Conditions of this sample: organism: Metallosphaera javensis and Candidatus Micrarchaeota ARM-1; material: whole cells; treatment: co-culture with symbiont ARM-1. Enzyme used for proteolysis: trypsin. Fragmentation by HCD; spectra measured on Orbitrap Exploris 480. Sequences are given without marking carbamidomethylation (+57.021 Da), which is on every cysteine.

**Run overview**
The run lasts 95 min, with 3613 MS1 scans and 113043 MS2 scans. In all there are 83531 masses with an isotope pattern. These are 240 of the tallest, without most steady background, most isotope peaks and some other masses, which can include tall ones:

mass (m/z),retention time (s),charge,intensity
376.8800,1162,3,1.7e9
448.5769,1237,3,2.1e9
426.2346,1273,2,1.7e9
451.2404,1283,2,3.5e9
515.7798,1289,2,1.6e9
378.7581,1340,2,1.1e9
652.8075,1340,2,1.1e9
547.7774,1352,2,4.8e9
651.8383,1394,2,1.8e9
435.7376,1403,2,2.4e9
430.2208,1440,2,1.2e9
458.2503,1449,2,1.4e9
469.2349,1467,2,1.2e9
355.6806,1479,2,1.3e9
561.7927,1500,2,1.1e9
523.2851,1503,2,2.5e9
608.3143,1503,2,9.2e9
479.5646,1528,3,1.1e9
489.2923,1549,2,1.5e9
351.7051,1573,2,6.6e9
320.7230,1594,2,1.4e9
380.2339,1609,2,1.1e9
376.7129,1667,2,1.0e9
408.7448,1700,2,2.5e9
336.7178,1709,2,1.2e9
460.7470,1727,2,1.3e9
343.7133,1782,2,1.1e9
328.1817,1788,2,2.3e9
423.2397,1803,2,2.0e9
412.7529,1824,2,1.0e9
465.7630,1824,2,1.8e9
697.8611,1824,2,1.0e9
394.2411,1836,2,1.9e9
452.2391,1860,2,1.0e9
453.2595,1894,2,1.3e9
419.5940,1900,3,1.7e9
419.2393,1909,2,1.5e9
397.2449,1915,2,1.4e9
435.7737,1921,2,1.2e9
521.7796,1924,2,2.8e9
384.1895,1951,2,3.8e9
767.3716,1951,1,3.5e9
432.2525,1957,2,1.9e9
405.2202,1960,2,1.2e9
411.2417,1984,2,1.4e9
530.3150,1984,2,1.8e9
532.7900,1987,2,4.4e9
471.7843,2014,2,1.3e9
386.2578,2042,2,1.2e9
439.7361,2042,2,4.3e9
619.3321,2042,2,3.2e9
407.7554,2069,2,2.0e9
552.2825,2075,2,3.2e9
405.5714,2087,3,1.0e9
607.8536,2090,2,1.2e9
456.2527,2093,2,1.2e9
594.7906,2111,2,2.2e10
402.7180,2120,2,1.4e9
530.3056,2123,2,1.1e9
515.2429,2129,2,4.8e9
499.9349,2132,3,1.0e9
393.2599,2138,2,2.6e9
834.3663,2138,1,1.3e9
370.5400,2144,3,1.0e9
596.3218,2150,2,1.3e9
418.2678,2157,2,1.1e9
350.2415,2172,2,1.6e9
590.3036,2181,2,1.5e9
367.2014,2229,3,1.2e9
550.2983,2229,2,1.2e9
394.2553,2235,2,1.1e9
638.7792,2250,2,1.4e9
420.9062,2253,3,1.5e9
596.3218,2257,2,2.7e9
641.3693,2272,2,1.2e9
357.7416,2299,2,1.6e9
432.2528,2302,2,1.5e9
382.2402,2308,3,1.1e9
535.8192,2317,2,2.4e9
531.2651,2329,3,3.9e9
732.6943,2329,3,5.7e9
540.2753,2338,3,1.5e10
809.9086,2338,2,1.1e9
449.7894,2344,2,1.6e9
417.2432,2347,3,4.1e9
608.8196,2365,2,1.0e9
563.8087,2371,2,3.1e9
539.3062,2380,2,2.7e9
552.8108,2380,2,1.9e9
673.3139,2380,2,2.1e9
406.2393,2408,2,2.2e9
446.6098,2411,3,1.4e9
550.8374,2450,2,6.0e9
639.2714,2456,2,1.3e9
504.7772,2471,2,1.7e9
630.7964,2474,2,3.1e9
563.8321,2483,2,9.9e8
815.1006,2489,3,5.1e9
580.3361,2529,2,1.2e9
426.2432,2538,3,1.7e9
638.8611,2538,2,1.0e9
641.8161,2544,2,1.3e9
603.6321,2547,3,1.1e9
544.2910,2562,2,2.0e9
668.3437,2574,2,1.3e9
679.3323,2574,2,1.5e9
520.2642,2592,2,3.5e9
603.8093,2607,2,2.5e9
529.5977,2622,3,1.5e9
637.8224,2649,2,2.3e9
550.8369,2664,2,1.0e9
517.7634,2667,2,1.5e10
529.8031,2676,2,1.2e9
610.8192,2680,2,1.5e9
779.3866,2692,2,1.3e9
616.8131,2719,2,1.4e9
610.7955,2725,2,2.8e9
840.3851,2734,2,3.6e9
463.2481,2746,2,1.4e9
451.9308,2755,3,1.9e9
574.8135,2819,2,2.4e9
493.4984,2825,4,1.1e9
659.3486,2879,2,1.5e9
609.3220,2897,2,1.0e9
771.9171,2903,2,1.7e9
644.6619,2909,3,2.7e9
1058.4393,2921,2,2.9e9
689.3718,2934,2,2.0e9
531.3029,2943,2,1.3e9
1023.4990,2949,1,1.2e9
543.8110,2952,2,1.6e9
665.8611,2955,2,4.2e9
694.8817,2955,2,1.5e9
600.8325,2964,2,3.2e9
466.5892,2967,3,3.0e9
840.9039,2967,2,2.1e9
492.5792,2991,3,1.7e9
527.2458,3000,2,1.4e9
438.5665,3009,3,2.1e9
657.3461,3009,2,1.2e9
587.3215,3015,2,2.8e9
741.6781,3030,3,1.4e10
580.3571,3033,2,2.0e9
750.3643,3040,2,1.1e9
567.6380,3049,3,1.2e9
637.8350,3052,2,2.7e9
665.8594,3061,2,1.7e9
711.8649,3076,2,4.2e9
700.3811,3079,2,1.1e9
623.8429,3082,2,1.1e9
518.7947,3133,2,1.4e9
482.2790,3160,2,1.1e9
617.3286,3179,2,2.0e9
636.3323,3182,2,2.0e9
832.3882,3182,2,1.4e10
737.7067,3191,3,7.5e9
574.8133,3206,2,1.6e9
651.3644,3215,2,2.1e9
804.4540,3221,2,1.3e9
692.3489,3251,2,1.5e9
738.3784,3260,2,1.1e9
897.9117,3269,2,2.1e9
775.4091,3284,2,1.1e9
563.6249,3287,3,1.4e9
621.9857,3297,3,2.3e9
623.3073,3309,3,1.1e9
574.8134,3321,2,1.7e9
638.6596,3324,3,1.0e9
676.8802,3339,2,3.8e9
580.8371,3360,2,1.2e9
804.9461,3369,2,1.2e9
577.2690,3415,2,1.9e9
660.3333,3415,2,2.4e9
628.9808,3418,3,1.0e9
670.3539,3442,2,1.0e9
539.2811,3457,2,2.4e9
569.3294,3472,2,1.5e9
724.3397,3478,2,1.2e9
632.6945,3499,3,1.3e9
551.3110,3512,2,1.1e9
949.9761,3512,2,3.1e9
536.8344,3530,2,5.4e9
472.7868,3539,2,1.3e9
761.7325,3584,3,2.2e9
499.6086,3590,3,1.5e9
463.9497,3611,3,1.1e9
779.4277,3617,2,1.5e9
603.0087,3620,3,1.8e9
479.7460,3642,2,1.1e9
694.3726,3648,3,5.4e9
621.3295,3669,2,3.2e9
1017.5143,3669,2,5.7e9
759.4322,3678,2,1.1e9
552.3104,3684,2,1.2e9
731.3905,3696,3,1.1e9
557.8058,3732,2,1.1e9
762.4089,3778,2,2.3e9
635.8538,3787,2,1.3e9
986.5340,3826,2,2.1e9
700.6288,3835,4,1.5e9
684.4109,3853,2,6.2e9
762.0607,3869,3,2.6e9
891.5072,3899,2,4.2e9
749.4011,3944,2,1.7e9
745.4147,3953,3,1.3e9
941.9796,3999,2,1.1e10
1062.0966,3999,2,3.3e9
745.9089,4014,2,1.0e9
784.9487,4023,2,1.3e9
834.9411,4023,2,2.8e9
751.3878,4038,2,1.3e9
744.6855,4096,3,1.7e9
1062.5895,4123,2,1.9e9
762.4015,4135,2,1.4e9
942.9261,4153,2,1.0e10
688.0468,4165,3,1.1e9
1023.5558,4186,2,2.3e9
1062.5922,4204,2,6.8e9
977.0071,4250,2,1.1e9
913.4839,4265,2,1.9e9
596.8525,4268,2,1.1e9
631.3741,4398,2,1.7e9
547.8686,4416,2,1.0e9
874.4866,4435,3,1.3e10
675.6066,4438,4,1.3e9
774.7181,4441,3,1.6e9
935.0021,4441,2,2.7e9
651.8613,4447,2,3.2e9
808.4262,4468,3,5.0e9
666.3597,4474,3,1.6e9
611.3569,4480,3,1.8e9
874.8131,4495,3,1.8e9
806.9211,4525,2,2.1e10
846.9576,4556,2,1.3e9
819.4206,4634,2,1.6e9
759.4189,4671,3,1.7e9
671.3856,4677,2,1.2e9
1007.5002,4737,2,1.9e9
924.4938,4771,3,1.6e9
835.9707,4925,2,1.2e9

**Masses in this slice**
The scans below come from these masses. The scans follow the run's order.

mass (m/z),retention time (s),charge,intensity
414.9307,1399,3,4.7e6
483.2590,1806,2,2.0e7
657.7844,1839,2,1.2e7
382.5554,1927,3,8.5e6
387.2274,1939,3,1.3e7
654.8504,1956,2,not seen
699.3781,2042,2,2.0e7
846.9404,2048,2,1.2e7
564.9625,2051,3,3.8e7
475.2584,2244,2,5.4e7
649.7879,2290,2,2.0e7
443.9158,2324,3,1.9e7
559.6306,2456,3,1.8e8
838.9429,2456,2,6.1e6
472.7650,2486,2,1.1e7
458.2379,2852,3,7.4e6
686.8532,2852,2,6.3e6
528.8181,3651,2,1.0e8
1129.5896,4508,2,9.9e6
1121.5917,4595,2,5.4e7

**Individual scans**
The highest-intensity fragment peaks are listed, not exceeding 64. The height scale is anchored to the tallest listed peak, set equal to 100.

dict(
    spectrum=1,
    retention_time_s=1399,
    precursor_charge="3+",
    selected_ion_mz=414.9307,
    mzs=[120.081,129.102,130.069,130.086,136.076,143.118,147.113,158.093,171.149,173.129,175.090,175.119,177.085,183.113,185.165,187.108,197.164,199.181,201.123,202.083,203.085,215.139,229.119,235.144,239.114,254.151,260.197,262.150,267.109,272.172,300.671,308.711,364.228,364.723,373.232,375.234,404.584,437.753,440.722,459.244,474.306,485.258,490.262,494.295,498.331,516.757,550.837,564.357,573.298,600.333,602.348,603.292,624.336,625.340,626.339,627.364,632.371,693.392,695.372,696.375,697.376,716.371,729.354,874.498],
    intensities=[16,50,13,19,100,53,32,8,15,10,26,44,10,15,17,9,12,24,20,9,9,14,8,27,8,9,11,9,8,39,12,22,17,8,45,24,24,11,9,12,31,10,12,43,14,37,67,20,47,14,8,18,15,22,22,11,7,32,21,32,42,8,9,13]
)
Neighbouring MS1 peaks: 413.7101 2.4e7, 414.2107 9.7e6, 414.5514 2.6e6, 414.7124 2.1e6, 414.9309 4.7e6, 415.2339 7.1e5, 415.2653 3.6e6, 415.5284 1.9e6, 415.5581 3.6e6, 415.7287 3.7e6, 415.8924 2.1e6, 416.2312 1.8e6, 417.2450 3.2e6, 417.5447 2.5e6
Peptide matches: {"K[Methyl]LIEEK[Methyl]VISR": "fairly confident"}
Labelled peaks: {"y1-NH3": 158.093, "y1": 175.119, "y2": 262.150, "y5²⁺": 308.711, "y6-H2O²⁺": 364.228, "y6²⁺": 373.232, "y3": 375.234, "y7²⁺": 437.753, "y4": 474.306, "internal LIEE": 485.258, "y8²⁺": 494.295, "b4": 498.331, "y9²⁺": 550.837, "b5": 627.364, "y7": 874.498}

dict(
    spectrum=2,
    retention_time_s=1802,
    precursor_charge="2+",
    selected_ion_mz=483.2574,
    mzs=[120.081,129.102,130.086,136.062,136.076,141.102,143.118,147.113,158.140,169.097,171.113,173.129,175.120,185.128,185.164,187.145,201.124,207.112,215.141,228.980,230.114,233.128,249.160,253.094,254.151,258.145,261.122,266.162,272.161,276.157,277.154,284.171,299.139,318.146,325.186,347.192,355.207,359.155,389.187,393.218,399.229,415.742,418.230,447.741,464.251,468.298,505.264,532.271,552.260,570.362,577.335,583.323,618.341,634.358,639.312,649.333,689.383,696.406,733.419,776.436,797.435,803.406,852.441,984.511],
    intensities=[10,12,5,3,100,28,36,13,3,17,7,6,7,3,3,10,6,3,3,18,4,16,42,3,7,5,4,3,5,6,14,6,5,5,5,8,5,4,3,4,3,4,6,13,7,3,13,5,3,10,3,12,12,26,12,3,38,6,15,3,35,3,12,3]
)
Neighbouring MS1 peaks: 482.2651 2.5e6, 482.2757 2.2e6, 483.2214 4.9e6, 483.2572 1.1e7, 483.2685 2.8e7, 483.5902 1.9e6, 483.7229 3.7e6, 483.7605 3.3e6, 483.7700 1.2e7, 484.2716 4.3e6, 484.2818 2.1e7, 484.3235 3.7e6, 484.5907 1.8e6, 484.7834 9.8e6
Peptide matches: {"APYGLAM[Oxidation]VK": "confident"}
Labelled peaks: {"y1-H2O": 129.102, "y1-NH3": 130.086, "immonium Y": 136.076, "a2": 141.102, "y1": 147.113, "b2": 169.097, "internal PYG": 318.146, "b4": 389.187, "y3": 393.218, "y8-CH4SO²⁺": 415.742, "y8²⁺": 447.741, "y4": 464.251, "y6-CH4SO": 570.362, "y5": 577.335, "y6": 634.358, "y7-CH4SO": 733.419, "y7": 797.435}

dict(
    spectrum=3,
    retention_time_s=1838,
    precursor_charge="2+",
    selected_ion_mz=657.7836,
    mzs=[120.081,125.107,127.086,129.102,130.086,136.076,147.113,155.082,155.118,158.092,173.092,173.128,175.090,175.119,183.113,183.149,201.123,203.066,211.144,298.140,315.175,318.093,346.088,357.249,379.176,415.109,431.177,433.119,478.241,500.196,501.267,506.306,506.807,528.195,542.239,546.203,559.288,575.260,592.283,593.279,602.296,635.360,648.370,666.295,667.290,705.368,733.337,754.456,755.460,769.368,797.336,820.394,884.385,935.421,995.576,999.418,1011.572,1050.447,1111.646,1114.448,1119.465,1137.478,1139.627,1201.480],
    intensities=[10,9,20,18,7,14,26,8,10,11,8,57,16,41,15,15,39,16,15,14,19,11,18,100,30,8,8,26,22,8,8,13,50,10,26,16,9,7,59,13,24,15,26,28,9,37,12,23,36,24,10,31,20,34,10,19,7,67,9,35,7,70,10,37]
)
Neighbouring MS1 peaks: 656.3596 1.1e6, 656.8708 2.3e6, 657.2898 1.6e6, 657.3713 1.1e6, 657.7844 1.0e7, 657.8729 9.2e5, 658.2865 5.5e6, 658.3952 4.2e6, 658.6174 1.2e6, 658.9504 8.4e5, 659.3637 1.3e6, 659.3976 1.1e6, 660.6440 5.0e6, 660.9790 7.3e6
Peptide matches: {"LSDDDINYGM[Oxidation]R": "confident"}
Labelled peaks: {"immonium Y": 136.076, "y1-NH3": 158.092, "a2": 173.128, "y1": 175.119, "b2-H2O": 183.113, "b2": 201.123, "b3-H2O": 298.140, "y3-CH4SO": 315.175, "internal SDD": 318.093, "internal DDD": 346.088, "y3": 379.176, "b4": 431.177, "internal SDDD": 433.119, "y4-CH4SO": 478.241, "b5-H2O": 528.195, "y4": 542.239, "b5": 546.203, "y5-CH4SO": 592.283, "y6-CH4SO": 705.368, "y6": 769.368, "y7-CH4SO": 820.394, "y7": 884.385, "y8-CH4SO": 935.421, "y8": 999.418, "y9-CH4SO": 1050.447, "y9": 1114.448, "y10-CH4SO": 1137.478, "y10": 1201.480}

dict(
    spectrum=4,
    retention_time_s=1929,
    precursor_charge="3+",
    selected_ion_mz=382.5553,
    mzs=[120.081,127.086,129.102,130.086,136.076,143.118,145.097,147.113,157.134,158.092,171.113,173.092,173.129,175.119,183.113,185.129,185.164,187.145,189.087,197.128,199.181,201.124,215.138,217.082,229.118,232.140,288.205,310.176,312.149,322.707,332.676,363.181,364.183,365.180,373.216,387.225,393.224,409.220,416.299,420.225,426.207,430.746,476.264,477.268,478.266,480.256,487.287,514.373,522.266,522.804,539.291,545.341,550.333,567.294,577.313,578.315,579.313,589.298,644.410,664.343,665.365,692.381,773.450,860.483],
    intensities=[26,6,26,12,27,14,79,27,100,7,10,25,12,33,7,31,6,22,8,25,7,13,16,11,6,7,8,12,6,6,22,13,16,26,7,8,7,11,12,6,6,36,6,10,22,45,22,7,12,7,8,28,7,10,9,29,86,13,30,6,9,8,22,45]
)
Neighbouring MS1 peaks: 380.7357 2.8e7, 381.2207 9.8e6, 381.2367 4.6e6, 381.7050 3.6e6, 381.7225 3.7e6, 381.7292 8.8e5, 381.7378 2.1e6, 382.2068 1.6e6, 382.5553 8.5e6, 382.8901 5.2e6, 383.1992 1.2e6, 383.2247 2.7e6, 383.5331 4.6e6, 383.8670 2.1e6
Peptide matches: {"TALSEVEKLR": "confident"}
Labelled peaks: {"a2": 145.097, "y1-NH3": 158.092, "b2": 173.092, "y1": 175.119, "y2": 288.205, "y5²⁺": 322.707, "y6²⁺": 387.225, "y3": 416.299, "y7²⁺": 430.746, "b9-H2O²⁺": 477.268, "y8²⁺": 487.287, "y9²⁺": 522.804, "y4": 545.341, "y5": 644.410, "y6": 773.450, "y7": 860.483}

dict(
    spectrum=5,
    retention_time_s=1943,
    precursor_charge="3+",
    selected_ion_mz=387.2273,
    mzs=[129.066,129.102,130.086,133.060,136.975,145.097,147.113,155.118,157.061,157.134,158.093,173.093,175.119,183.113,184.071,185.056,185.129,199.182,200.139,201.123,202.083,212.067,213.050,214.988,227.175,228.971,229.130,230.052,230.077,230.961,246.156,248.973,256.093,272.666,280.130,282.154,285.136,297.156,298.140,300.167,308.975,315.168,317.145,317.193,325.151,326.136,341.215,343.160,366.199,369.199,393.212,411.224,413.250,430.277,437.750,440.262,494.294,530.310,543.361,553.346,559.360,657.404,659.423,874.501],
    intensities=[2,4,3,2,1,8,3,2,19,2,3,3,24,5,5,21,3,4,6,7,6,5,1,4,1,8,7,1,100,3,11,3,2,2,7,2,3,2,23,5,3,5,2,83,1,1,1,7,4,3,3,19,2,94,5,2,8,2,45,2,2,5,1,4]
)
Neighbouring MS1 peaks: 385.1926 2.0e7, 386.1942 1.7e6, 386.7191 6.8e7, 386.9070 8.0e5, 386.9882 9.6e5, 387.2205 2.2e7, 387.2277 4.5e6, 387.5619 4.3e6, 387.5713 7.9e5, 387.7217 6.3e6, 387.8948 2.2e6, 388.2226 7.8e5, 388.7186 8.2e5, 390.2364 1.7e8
Peptide matches: no confident match

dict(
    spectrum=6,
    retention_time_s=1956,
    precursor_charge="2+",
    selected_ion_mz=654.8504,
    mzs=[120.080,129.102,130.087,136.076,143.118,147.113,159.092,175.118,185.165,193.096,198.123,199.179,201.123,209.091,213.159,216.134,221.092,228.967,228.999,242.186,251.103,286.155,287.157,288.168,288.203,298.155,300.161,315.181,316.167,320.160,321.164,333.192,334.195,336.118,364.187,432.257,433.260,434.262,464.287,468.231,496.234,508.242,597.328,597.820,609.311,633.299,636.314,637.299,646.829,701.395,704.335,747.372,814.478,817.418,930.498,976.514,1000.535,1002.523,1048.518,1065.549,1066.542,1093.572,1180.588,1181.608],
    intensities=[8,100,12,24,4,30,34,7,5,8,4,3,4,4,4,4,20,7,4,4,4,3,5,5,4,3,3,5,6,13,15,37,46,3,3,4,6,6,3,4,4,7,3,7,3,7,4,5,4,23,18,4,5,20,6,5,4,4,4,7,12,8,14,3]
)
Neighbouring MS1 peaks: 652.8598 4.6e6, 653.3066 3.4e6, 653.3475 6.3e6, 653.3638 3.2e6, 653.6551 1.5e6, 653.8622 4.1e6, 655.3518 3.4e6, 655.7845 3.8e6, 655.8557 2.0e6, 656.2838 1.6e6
Peptide matches: {"KSYILAGNEWK": "confident"}
Labelled peaks: {"y1-H2O": 129.102, "y1-NH3": 130.087, "immonium Y": 136.076, "y1": 147.113, "immonium W": 159.092, "b2-H2O": 198.123, "b2": 216.134, "y2-H2O": 315.181, "y2-NH3": 316.167, "y2": 333.192, "internal SYI": 364.187, "y5": 633.299, "y6": 704.335, "y7": 817.418, "y8": 930.498, "b9": 976.514, "y9": 1093.572, "y10": 1180.588}

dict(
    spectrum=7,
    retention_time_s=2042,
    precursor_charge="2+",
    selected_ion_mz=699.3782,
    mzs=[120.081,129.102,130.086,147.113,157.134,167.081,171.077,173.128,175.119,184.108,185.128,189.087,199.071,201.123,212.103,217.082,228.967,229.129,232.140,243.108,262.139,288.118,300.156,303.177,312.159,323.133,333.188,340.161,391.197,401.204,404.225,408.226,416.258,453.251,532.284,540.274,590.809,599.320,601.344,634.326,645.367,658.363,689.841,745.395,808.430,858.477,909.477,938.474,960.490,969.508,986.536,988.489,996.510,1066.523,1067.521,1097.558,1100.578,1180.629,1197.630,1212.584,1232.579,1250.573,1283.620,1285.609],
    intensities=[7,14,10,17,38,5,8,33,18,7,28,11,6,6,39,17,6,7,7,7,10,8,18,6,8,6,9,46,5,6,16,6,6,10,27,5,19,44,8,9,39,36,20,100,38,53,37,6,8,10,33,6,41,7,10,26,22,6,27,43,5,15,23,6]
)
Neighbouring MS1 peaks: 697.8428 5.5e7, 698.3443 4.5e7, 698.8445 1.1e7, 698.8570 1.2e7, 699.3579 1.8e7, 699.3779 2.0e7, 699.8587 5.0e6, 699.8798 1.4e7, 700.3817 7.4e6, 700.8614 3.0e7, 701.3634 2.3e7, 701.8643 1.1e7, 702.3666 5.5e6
Peptide matches: {"SLPNQLSGGQLQR": "confident"}
Labelled peaks: {"a2": 173.128, "y1": 175.119, "b2": 201.123, "internal GGQ": 243.108, "y2": 303.177, "internal PNQ": 340.161, "y3": 416.258, "b5": 540.274, "y11-NH3²⁺": 590.809, "y11²⁺": 599.320, "y5": 601.344, "y6": 658.363, "y7": 745.395, "y8": 858.477, "y9-NH3": 969.508, "y9": 986.536, "y10": 1100.578, "y11": 1197.630}

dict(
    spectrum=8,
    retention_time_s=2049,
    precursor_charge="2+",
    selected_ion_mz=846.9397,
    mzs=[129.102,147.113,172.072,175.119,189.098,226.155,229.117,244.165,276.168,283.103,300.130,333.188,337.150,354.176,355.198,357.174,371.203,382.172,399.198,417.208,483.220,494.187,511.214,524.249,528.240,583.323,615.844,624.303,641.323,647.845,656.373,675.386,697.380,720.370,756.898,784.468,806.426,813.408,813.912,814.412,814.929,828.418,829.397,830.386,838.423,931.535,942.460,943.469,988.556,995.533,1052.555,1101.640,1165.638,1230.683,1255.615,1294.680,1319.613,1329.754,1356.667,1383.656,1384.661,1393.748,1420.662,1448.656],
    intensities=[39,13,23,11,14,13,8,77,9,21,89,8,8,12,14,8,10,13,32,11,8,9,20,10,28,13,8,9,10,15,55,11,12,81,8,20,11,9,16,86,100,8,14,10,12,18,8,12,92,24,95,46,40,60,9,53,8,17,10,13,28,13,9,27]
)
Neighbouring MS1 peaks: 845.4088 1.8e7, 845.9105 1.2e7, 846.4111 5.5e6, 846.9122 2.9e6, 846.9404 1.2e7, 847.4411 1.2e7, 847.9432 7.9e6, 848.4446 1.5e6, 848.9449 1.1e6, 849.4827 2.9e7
Peptide matches: {"GNQVEIGFKPVTM[Oxidation]TR": "confident"}
Labelled peaks: {"b2": 172.072, "y1": 175.119, "y2": 276.168, "b3-NH3": 283.103, "b3": 300.130, "internal QVE": 357.174, "a4": 371.203, "b4-NH3": 382.172, "b4": 399.198, "b5-NH3": 511.214, "y4": 524.249, "b5": 528.240, "y10²⁺": 583.323, "y11-CH4SO²⁺": 615.844, "b6-NH3": 624.303, "b6": 641.323, "y11²⁺": 647.845, "y6-CH4SO": 656.373, "y12²⁺": 697.380, "y6": 720.370, "y7-CH4SO": 784.468, "precursor-NH3²⁺": 838.423, "y8-CH4SO": 931.535, "y9-CH4SO": 988.556, "y8": 995.533, "y9": 1052.555, "y10-CH4SO": 1101.640, "y10": 1165.638, "y11-CH4SO": 1230.683, "y11": 1294.680, "y12-CH4SO": 1329.754, "y12": 1393.748}

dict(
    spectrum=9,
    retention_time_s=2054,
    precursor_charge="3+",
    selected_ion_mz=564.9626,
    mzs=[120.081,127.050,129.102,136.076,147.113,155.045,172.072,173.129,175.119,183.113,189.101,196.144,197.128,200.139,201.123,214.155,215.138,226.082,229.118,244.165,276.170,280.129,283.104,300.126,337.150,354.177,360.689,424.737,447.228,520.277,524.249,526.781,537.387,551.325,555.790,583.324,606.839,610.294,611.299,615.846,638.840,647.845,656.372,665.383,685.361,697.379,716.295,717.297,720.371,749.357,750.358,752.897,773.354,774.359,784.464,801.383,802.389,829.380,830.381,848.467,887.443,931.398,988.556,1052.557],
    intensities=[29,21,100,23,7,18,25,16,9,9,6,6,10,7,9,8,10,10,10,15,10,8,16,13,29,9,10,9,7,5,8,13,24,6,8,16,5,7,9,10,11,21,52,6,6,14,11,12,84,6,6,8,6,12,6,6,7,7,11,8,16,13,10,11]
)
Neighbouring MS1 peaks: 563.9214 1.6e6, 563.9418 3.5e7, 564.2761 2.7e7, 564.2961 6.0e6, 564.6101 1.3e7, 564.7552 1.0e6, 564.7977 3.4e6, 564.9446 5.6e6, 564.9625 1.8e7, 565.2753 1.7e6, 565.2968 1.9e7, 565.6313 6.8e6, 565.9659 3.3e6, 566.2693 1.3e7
The same neutral mass as scan 8, in a different charge state and at about the same time. The peaks in common include scan 8's y1, y2, y4, y6, y9, y10²⁺, y11²⁺ and y12²⁺.
Peptide matches: {"GNQVEIGFKPVTM[Oxidation]TR": "confident"}
Labelled peaks: {"immonium F": 120.081, "b2-NH3": 155.045, "b2": 172.072, "y1": 175.119, "y2": 276.170, "b3-NH3": 283.104, "y6²⁺": 360.689, "y7²⁺": 424.737, "y4": 524.249, "y9²⁺": 526.781, "y10-CH4SO²⁺": 551.325, "y10²⁺": 583.324, "y11-CH4SO²⁺": 615.846, "y11-H2O²⁺": 638.840, "y11²⁺": 647.845, "y6-CH4SO": 656.372, "y12-CH4SO²⁺": 665.383, "y12²⁺": 697.379, "y6": 720.371, "y13-NH3²⁺": 752.897, "y7-CH4SO": 784.464, "y7": 848.467, "y9-CH4SO": 988.556, "y9": 1052.557}

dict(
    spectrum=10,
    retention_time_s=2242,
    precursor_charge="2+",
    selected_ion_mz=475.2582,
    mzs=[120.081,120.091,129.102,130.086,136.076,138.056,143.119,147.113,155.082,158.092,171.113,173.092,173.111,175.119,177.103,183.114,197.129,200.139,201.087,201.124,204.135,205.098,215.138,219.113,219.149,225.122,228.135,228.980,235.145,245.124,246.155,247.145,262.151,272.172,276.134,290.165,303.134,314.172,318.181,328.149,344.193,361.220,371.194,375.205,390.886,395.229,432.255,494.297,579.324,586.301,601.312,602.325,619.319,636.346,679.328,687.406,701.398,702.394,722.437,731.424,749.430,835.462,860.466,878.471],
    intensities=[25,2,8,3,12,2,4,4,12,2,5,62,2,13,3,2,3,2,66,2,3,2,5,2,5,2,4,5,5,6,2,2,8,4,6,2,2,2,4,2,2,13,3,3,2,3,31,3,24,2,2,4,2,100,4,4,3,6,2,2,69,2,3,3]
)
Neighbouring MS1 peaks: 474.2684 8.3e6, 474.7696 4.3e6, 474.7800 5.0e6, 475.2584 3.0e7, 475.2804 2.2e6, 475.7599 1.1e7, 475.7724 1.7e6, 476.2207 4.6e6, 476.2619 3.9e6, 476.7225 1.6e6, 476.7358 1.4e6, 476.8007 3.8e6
Peptide matches: {"AELGFAVSR": "confident"}
Labelled peaks: {"immonium F": 120.081, "internal LG-CO": 143.119, "y1-NH3": 158.092, "internal LG": 171.113, "a2": 173.092, "y1": 175.119, "internal GF-CO": 177.103, "b2": 201.087, "internal GF": 205.098, "internal FA": 219.113, "y2-NH3": 245.124, "y2": 262.151, "internal GFA": 276.134, "y5²⁺": 290.165, "b3": 314.172, "internal LGF": 318.181, "y3-NH3": 344.193, "y3": 361.220, "b4": 371.194, "internal GFAV": 375.205, "y4": 432.255, "y5": 579.324, "y6-NH3": 619.319, "y6": 636.346, "y7-H2O": 731.424, "y7": 749.430, "y8-H2O": 860.466, "y8": 878.471}

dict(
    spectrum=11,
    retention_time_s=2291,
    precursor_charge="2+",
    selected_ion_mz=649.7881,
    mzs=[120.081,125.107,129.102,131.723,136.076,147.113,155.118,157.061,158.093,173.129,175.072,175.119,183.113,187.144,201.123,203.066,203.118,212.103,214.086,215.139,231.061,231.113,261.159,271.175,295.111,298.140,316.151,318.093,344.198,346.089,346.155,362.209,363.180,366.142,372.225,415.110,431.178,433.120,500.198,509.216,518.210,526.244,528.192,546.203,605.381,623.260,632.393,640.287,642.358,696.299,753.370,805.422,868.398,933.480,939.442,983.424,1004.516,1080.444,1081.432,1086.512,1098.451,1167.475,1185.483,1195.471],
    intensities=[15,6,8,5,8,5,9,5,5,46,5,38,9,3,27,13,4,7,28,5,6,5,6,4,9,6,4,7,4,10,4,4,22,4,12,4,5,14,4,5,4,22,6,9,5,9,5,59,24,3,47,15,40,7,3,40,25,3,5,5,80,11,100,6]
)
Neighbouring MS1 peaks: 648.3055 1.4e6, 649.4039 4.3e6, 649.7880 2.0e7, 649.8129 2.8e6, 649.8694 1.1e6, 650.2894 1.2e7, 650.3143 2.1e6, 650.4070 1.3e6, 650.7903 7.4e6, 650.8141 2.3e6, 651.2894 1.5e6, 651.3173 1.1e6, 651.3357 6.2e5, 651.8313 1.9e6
Compared with scan 3, this peptide measures about 15.99 Da lighter. Recurring here: scan 3's b2, b4, b5 and y1. Moved by the same mass: scan 3's y3 to 363.180, y4 to 526.244, y6 to 753.370, y7 to 868.398, y8 to 983.424.
Peptide matches: {"LSDDDINYGMR": "confident"}
Labelled peaks: {"immonium Y": 136.076, "y1-NH3": 158.093, "a2": 173.129, "internal SD-CO": 175.072, "y1": 175.119, "b2-H2O": 183.113, "b2": 201.123, "internal SD": 203.066, "internal DD": 231.061, "b3-H2O": 298.140, "b3": 316.151, "internal SDD": 318.093, "internal DDD": 346.089, "y3-NH3": 346.155, "y3": 363.180, "b4": 431.178, "internal SDDD": 433.120, "y4-NH3": 509.216, "a5": 518.210, "y4": 526.244, "b5-H2O": 528.192, "b5": 546.203, "y5-NH3": 623.260, "y5": 640.287, "y6": 753.370, "y7": 868.398, "y8": 983.424, "y9-H2O": 1080.444, "y9-NH3": 1081.432, "y9": 1098.451, "y10-H2O": 1167.475, "y10": 1185.483}
Looks chimeric with: FM[Oxidation]AQYPIEAGR [z=2] - b2 295.111, y6 642.358, y7 805.422, y8 933.480, y9 1004.516

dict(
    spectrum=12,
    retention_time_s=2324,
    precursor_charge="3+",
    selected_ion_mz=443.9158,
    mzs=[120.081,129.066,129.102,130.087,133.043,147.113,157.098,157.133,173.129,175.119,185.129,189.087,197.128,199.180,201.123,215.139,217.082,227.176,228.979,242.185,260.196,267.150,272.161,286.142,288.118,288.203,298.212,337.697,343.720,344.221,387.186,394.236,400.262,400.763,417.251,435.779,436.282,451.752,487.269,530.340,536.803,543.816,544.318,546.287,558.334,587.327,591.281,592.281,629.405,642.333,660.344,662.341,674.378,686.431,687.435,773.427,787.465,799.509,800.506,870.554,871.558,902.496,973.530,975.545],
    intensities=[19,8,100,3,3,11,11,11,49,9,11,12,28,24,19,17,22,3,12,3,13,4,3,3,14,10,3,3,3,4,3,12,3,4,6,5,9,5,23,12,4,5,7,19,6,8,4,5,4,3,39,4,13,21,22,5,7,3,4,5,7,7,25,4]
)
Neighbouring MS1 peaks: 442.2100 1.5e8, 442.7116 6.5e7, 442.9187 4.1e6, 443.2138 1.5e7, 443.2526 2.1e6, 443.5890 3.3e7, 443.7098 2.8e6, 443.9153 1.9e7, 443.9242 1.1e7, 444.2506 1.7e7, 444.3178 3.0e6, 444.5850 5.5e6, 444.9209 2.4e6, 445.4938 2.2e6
Peptide matches: {"GVTVADLKEEIR": "confident"}
Labelled peaks: {"a2": 129.102, "b2": 157.098, "y1": 175.119, "internal TVA": 272.161, "internal VAD": 286.142, "y2": 288.203, "y5²⁺": 337.697, "internal KEE": 387.186, "y6²⁺": 394.236, "y3": 417.251, "y7²⁺": 451.752, "y8²⁺": 487.269, "y9²⁺": 536.803, "y4": 546.287, "y10²⁺": 587.327, "y5": 674.378, "y6": 787.465, "y7": 902.496, "y8": 973.530}

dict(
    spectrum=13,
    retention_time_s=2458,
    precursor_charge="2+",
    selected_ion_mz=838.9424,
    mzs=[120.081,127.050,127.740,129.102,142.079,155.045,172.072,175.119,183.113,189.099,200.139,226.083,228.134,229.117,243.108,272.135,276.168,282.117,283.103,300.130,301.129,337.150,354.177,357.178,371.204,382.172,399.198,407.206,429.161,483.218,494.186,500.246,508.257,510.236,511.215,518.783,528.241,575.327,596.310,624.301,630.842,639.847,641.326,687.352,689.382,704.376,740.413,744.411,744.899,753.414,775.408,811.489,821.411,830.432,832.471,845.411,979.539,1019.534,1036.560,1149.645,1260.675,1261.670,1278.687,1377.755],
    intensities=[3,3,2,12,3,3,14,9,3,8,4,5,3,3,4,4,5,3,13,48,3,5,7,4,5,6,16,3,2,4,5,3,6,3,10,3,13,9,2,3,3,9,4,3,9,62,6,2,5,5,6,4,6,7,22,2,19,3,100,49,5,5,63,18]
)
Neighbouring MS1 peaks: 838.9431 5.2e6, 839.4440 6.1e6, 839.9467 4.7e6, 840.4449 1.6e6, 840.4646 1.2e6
Compared with scan 8, the neutral mass is about 15.99 Da lighter. Shared peaks include that scan's b2, b3, b4, b5, b6, y1 and y2. Moved by the same mass: that scan's y4 to 508.257, y6 to 704.376, y8 to 979.539, y9 to 1036.560, y10 to 1149.645.
Peptide matches: {"GNQVEIGFKPVTMTR": "confident"}
Labelled peaks: {"immonium F": 120.081, "b2-NH3": 155.045, "b2": 172.072, "y1": 175.119, "internal QV-CO": 200.139, "internal QV": 228.134, "internal VE": 229.117, "internal NQ": 243.108, "a3": 272.135, "y2": 276.168, "b3-H2O": 282.117, "b3-NH3": 283.103, "b3": 300.130, "internal QVE": 357.178, "a4": 371.204, "b4-NH3": 382.172, "b4": 399.198, "y3": 407.206, "a5": 500.246, "y4": 508.257, "b5-H2O": 510.236, "b5-NH3": 511.215, "y9²⁺": 518.783, "b5": 528.241, "y10²⁺": 575.327, "b6-NH3": 624.301, "y11-H2O²⁺": 630.842, "y11²⁺": 639.847, "b6": 641.326, "y6-NH3": 687.352, "y12²⁺": 689.382, "y6": 704.376, "y13-H2O²⁺": 744.411, "y13-NH3²⁺": 744.899, "y13²⁺": 753.414, "precursor-NH3²⁺": 830.432, "y7": 832.471, "b8": 845.411, "y8": 979.539, "y9-NH3": 1019.534, "y9": 1036.560, "y10": 1149.645, "y11-H2O": 1260.675, "y11-NH3": 1261.670, "y11": 1278.687, "y12": 1377.755}

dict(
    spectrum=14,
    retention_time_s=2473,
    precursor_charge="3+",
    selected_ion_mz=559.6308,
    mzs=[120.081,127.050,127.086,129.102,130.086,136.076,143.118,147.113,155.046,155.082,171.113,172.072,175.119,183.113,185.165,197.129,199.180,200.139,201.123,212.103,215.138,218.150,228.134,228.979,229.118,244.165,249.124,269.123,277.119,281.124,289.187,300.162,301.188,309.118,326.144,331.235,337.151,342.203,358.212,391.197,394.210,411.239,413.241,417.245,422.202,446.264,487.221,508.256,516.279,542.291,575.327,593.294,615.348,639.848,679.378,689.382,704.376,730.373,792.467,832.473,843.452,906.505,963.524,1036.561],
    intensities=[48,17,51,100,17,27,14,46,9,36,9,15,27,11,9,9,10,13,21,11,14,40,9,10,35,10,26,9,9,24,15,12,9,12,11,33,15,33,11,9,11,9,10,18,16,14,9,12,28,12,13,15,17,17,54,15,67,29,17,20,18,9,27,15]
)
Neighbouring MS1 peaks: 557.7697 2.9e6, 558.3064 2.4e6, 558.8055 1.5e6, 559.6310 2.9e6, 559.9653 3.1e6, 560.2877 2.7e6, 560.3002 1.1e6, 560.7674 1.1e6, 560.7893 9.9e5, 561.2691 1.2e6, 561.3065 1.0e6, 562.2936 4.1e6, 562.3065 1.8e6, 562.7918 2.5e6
The same neutral mass as scan 13, in a different charge state and at about the same time. Shared peaks include that scan's y1, y4, y6, y7, y9, y10²⁺, y11²⁺ and y12²⁺.
Peptide matches: {"GNQVEIGFKPVTMTR": "confident"}
Labelled peaks: {"immonium F": 120.081, "b2-NH3": 155.046, "b2": 172.072, "y1": 175.119, "y4": 508.256, "y10²⁺": 575.327, "y11²⁺": 639.848, "y12²⁺": 689.382, "y6": 704.376, "y7": 832.473, "y9": 1036.561}

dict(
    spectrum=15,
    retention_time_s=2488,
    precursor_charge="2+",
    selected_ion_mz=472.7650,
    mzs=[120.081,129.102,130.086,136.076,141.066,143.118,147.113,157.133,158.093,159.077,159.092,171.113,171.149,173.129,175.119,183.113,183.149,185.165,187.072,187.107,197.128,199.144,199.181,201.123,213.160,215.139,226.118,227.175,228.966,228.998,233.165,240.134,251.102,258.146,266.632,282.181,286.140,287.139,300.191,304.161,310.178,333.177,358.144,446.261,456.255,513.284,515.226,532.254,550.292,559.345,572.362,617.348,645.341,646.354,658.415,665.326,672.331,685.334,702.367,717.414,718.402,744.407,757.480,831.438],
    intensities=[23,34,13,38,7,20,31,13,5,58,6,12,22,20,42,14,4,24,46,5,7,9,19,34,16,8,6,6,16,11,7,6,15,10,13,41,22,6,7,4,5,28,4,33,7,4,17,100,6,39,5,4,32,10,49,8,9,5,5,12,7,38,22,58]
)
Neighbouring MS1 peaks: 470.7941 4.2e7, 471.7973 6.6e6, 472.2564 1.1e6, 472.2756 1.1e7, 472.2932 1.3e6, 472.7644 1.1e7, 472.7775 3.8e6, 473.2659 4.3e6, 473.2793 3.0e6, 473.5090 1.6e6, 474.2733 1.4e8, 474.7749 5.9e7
Peptide matches: {"ISVIPMER": "confident"}
Labelled peaks: {"y1-NH3": 158.093, "a2": 173.129, "y1": 175.119, "b2-H2O": 183.113, "b2": 201.123, "y4²⁺": 266.632, "b3-H2O": 282.181, "b3": 300.191, "y2": 304.161, "internal PME": 358.144, "y4-NH3": 515.226, "y4": 532.254, "y5": 645.341, "y6": 744.407, "y7": 831.438}

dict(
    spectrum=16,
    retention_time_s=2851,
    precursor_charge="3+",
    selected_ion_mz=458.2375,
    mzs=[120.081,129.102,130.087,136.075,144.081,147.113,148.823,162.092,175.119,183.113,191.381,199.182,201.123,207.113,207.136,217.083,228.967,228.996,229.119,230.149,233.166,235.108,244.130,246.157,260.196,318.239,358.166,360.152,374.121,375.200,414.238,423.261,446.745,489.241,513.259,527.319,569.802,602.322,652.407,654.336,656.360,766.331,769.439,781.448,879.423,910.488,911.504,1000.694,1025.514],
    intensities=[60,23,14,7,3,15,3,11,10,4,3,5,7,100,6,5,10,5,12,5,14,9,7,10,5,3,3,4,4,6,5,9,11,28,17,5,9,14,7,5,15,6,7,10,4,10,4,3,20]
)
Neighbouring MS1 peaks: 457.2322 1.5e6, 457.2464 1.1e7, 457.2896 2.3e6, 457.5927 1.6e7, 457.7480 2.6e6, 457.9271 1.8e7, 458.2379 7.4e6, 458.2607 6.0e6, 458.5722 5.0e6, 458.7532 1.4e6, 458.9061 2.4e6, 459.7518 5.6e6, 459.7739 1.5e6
Peptide matches: {"SFLDEETKYLK": "confident"}
Labelled peaks: {"immonium F": 120.081, "y1-H2O": 129.102, "y1-NH3": 130.087, "immonium Y": 136.075, "y1": 147.113, "internal LD-CO": 201.123, "a2": 207.113, "internal LD": 229.119, "internal TK": 230.149, "b2": 235.108, "y2": 260.196, "internal DEE": 374.121, "y3": 423.261, "y7-H2O²⁺": 446.745, "y8²⁺": 513.259, "y9²⁺": 569.802, "y5": 652.407, "y6": 781.448, "y7": 910.488, "y8": 1025.514}

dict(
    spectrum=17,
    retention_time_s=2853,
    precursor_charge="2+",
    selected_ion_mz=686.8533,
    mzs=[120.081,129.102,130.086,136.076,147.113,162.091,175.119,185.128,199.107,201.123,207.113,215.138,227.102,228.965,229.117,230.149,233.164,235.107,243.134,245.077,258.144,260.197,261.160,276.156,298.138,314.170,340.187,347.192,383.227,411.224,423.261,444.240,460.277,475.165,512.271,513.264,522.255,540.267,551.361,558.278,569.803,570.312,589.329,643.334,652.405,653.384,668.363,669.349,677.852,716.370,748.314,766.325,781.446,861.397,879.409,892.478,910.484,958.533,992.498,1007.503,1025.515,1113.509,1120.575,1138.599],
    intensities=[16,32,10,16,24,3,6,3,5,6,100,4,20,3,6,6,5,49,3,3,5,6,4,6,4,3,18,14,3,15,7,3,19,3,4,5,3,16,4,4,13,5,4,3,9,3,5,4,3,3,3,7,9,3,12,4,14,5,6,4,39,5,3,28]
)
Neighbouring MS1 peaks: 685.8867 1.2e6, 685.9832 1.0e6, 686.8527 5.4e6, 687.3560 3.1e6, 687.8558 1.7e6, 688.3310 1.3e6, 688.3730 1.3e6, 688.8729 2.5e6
Same neutral mass as scan 16, at another charge and at about the same time. Recurring here: scan 16's y2, y3, y5, y6, y7, y8, y8²⁺ and y9²⁺.
Peptide matches: {"SFLDEETKYLK": "confident"}
Labelled peaks: {"immonium F": 120.081, "y1-H2O": 129.102, "y1-NH3": 130.086, "immonium Y": 136.076, "y1": 147.113, "internal LD-CO": 201.123, "a2": 207.113, "internal LD": 229.117, "internal TK": 230.149, "internal FL-CO": 233.164, "b2": 235.107, "internal DE": 245.077, "y2": 260.197, "internal FL": 261.160, "y3": 423.261, "internal DEET": 475.165, "y8²⁺": 513.264, "internal ETKY": 522.255, "y9²⁺": 569.803, "y10²⁺": 643.334, "y5": 652.405, "precursor-H2O²⁺": 677.852, "y6": 781.446, "y7-H2O": 892.478, "y7": 910.484, "y8-H2O": 1007.503, "y8": 1025.515, "b9": 1113.509, "y9": 1138.599}

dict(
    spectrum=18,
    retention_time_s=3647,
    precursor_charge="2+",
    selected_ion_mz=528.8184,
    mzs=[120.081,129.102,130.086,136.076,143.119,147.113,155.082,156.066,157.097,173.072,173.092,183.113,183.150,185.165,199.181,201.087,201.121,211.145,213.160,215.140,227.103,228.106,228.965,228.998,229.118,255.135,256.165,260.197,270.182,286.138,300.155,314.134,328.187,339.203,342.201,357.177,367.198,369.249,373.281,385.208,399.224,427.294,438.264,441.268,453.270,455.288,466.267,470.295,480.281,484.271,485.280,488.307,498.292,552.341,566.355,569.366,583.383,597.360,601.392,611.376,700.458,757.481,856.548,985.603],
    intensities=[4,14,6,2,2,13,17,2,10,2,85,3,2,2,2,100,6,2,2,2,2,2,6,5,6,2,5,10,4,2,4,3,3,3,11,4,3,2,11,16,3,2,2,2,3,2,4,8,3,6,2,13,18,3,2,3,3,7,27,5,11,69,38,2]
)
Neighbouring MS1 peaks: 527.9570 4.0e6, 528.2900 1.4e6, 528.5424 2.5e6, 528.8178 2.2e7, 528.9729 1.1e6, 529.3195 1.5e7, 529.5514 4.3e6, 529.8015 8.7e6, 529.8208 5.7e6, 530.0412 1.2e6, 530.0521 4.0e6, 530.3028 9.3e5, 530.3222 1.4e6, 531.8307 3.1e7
Peptide matches: {"AEVGVLDLIK": "confident"}
Labelled peaks: {"y1-H2O": 129.102, "y1-NH3": 130.086, "y1": 147.113, "internal VG": 157.097, "a2": 173.092, "internal VL-CO": 185.165, "b2": 201.087, "internal VL": 213.160, "internal EV": 229.118, "internal VGV": 256.165, "y2": 260.197, "internal GVL": 270.182, "internal EVG": 286.138, "b3": 300.155, "internal VLD": 328.187, "internal LDL": 342.201, "b4": 357.177, "internal VGVL": 369.249, "y3": 373.281, "internal EVGV": 385.208, "internal VLDL": 441.268, "internal LDLI": 455.288, "y4-H2O": 470.295, "y4": 488.307, "y5-H2O": 583.383, "y5": 601.392, "y6": 700.458, "y7": 757.481, "y8": 856.548}

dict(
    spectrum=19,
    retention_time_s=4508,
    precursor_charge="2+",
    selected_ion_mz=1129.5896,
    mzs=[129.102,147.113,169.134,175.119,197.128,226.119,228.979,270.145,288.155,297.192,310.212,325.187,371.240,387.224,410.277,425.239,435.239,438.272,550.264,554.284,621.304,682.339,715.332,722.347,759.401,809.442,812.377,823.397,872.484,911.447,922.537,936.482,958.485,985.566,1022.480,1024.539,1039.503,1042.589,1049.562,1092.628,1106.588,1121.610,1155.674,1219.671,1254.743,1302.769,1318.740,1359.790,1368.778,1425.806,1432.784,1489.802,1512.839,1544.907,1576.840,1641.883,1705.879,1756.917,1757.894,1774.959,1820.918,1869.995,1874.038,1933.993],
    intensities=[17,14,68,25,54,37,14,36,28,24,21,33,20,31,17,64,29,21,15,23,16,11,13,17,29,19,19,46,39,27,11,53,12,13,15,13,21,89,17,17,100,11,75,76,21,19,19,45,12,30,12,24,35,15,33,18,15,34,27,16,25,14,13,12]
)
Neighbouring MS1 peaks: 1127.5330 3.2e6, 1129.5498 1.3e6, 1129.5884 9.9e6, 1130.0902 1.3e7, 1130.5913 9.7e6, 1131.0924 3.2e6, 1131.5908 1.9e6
Peptide matches: {"GAPVLDESGNVIGIITTADLM[Oxidation]R": "confident"}
Labelled peaks: {"y1": 175.119, "b3": 226.119, "a4": 297.192, "internal PVL": 310.212, "b4": 325.187, "y3-CH4SO": 371.240, "internal ITTA": 387.224, "a5": 410.277, "internal PVLD": 425.239, "y3": 435.239, "b5": 438.272, "y4": 550.264, "internal PVLDE": 554.284, "y5": 621.304, "b7": 682.339, "y6": 722.347, "y7-CH4SO": 759.401, "y7": 823.397, "y8-CH4SO": 872.484, "y8": 936.482, "y18-H2O²⁺": 958.485, "y9-CH4SO": 985.566, "b11-NH3": 1022.480, "b11": 1039.503, "y10-CH4SO": 1042.589, "y9": 1049.562, "y10": 1106.588, "y11-CH4SO": 1155.674, "y11": 1219.671, "y12-CH4SO": 1254.743, "y12": 1318.740, "y13-CH4SO": 1368.778, "y14-CH4SO": 1425.806, "y13": 1432.784, "y14": 1489.802, "y15-CH4SO": 1512.839, "y15": 1576.840, "y16-CH4SO": 1641.883, "y16": 1705.879, "y17-CH4SO": 1756.917, "y17": 1820.918, "y18-CH4SO": 1869.995, "y18": 1933.993}

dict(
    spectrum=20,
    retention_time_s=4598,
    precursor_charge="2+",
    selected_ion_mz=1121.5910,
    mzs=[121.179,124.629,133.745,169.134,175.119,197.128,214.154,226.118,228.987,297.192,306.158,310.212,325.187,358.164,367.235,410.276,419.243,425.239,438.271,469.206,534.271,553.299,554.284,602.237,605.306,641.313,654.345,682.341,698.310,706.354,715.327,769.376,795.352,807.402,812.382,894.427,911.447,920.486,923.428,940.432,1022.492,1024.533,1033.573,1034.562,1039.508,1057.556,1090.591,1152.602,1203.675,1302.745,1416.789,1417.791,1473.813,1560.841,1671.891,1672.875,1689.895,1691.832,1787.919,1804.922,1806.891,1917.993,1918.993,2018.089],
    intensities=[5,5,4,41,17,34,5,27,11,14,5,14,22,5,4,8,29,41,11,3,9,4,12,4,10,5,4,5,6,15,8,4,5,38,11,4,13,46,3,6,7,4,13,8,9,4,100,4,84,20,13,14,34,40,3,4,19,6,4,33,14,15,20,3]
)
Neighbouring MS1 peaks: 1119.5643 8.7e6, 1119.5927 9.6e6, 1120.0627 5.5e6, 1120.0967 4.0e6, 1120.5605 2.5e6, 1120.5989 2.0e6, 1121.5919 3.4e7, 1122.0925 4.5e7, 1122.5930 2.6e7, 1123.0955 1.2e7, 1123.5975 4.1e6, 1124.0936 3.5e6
Compared with scan 19, this peptide measures about 16.00 Da lighter. The peaks in common include that scan's b3, b4, b5, b7, b11 and y1. Moved by the same mass: that scan's y3 to 419.243, y4 to 534.271, y5 to 605.306, y6 to 706.354, y7 to 807.402.
Peptide matches: {"GAPVLDESGNVIGIITTADLMR": "confident"}
Labelled peaks: {"internal PV-CO": 169.134, "y1": 175.119, "internal PV": 197.128, "b3": 226.118, "a4": 297.192, "y2": 306.158, "internal PVL": 310.212, "b4": 325.187, "internal LDE": 358.164, "a5": 410.276, "y3": 419.243, "internal PVLD": 425.239, "b5": 438.271, "y4": 534.271, "b6": 553.299, "internal PVLDE": 554.284, "y5": 605.306, "internal PVLDES": 641.313, "a7": 654.345, "b7": 682.341, "y6": 706.354, "b8": 769.376, "y7": 807.402, "y8": 920.486, "b10": 940.432, "y9": 1033.573, "b11": 1039.508, "y20²⁺": 1057.556, "y10": 1090.591, "y11": 1203.675, "y12": 1302.745, "y13": 1416.789, "y13 13C": 1417.791, "y14": 1473.813, "y15": 1560.841, "y16": 1689.895, "y17": 1804.922, "y18": 1917.993, "y18 13C": 1918.993}

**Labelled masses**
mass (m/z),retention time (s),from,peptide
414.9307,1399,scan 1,K[Methyl]LIEEK[Methyl]VISR
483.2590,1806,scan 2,APYGLAM[Oxidation]VK
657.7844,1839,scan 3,LSDDDINYGM[Oxidation]R
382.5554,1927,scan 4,TALSEVEKLR
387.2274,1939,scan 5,unlabelled
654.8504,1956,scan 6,KSYILAGNEWK
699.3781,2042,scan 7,SLPNQLSGGQLQR
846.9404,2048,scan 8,GNQVEIGFKPVTM[Oxidation]TR
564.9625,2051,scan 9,GNQVEIGFKPVTM[Oxidation]TR
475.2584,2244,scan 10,AELGFAVSR
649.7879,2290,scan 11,LSDDDINYGMR
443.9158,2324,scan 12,GVTVADLKEEIR
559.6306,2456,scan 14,GNQVEIGFKPVTMTR
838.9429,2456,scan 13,GNQVEIGFKPVTMTR
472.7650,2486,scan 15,ISVIPMER
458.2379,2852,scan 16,SFLDEETKYLK
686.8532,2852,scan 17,SFLDEETKYLK
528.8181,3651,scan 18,AEVGVLDLIK
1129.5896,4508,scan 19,GAPVLDESGNVIGIITTADLM[Oxidation]R
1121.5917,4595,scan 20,GAPVLDESGNVIGIITTADLMR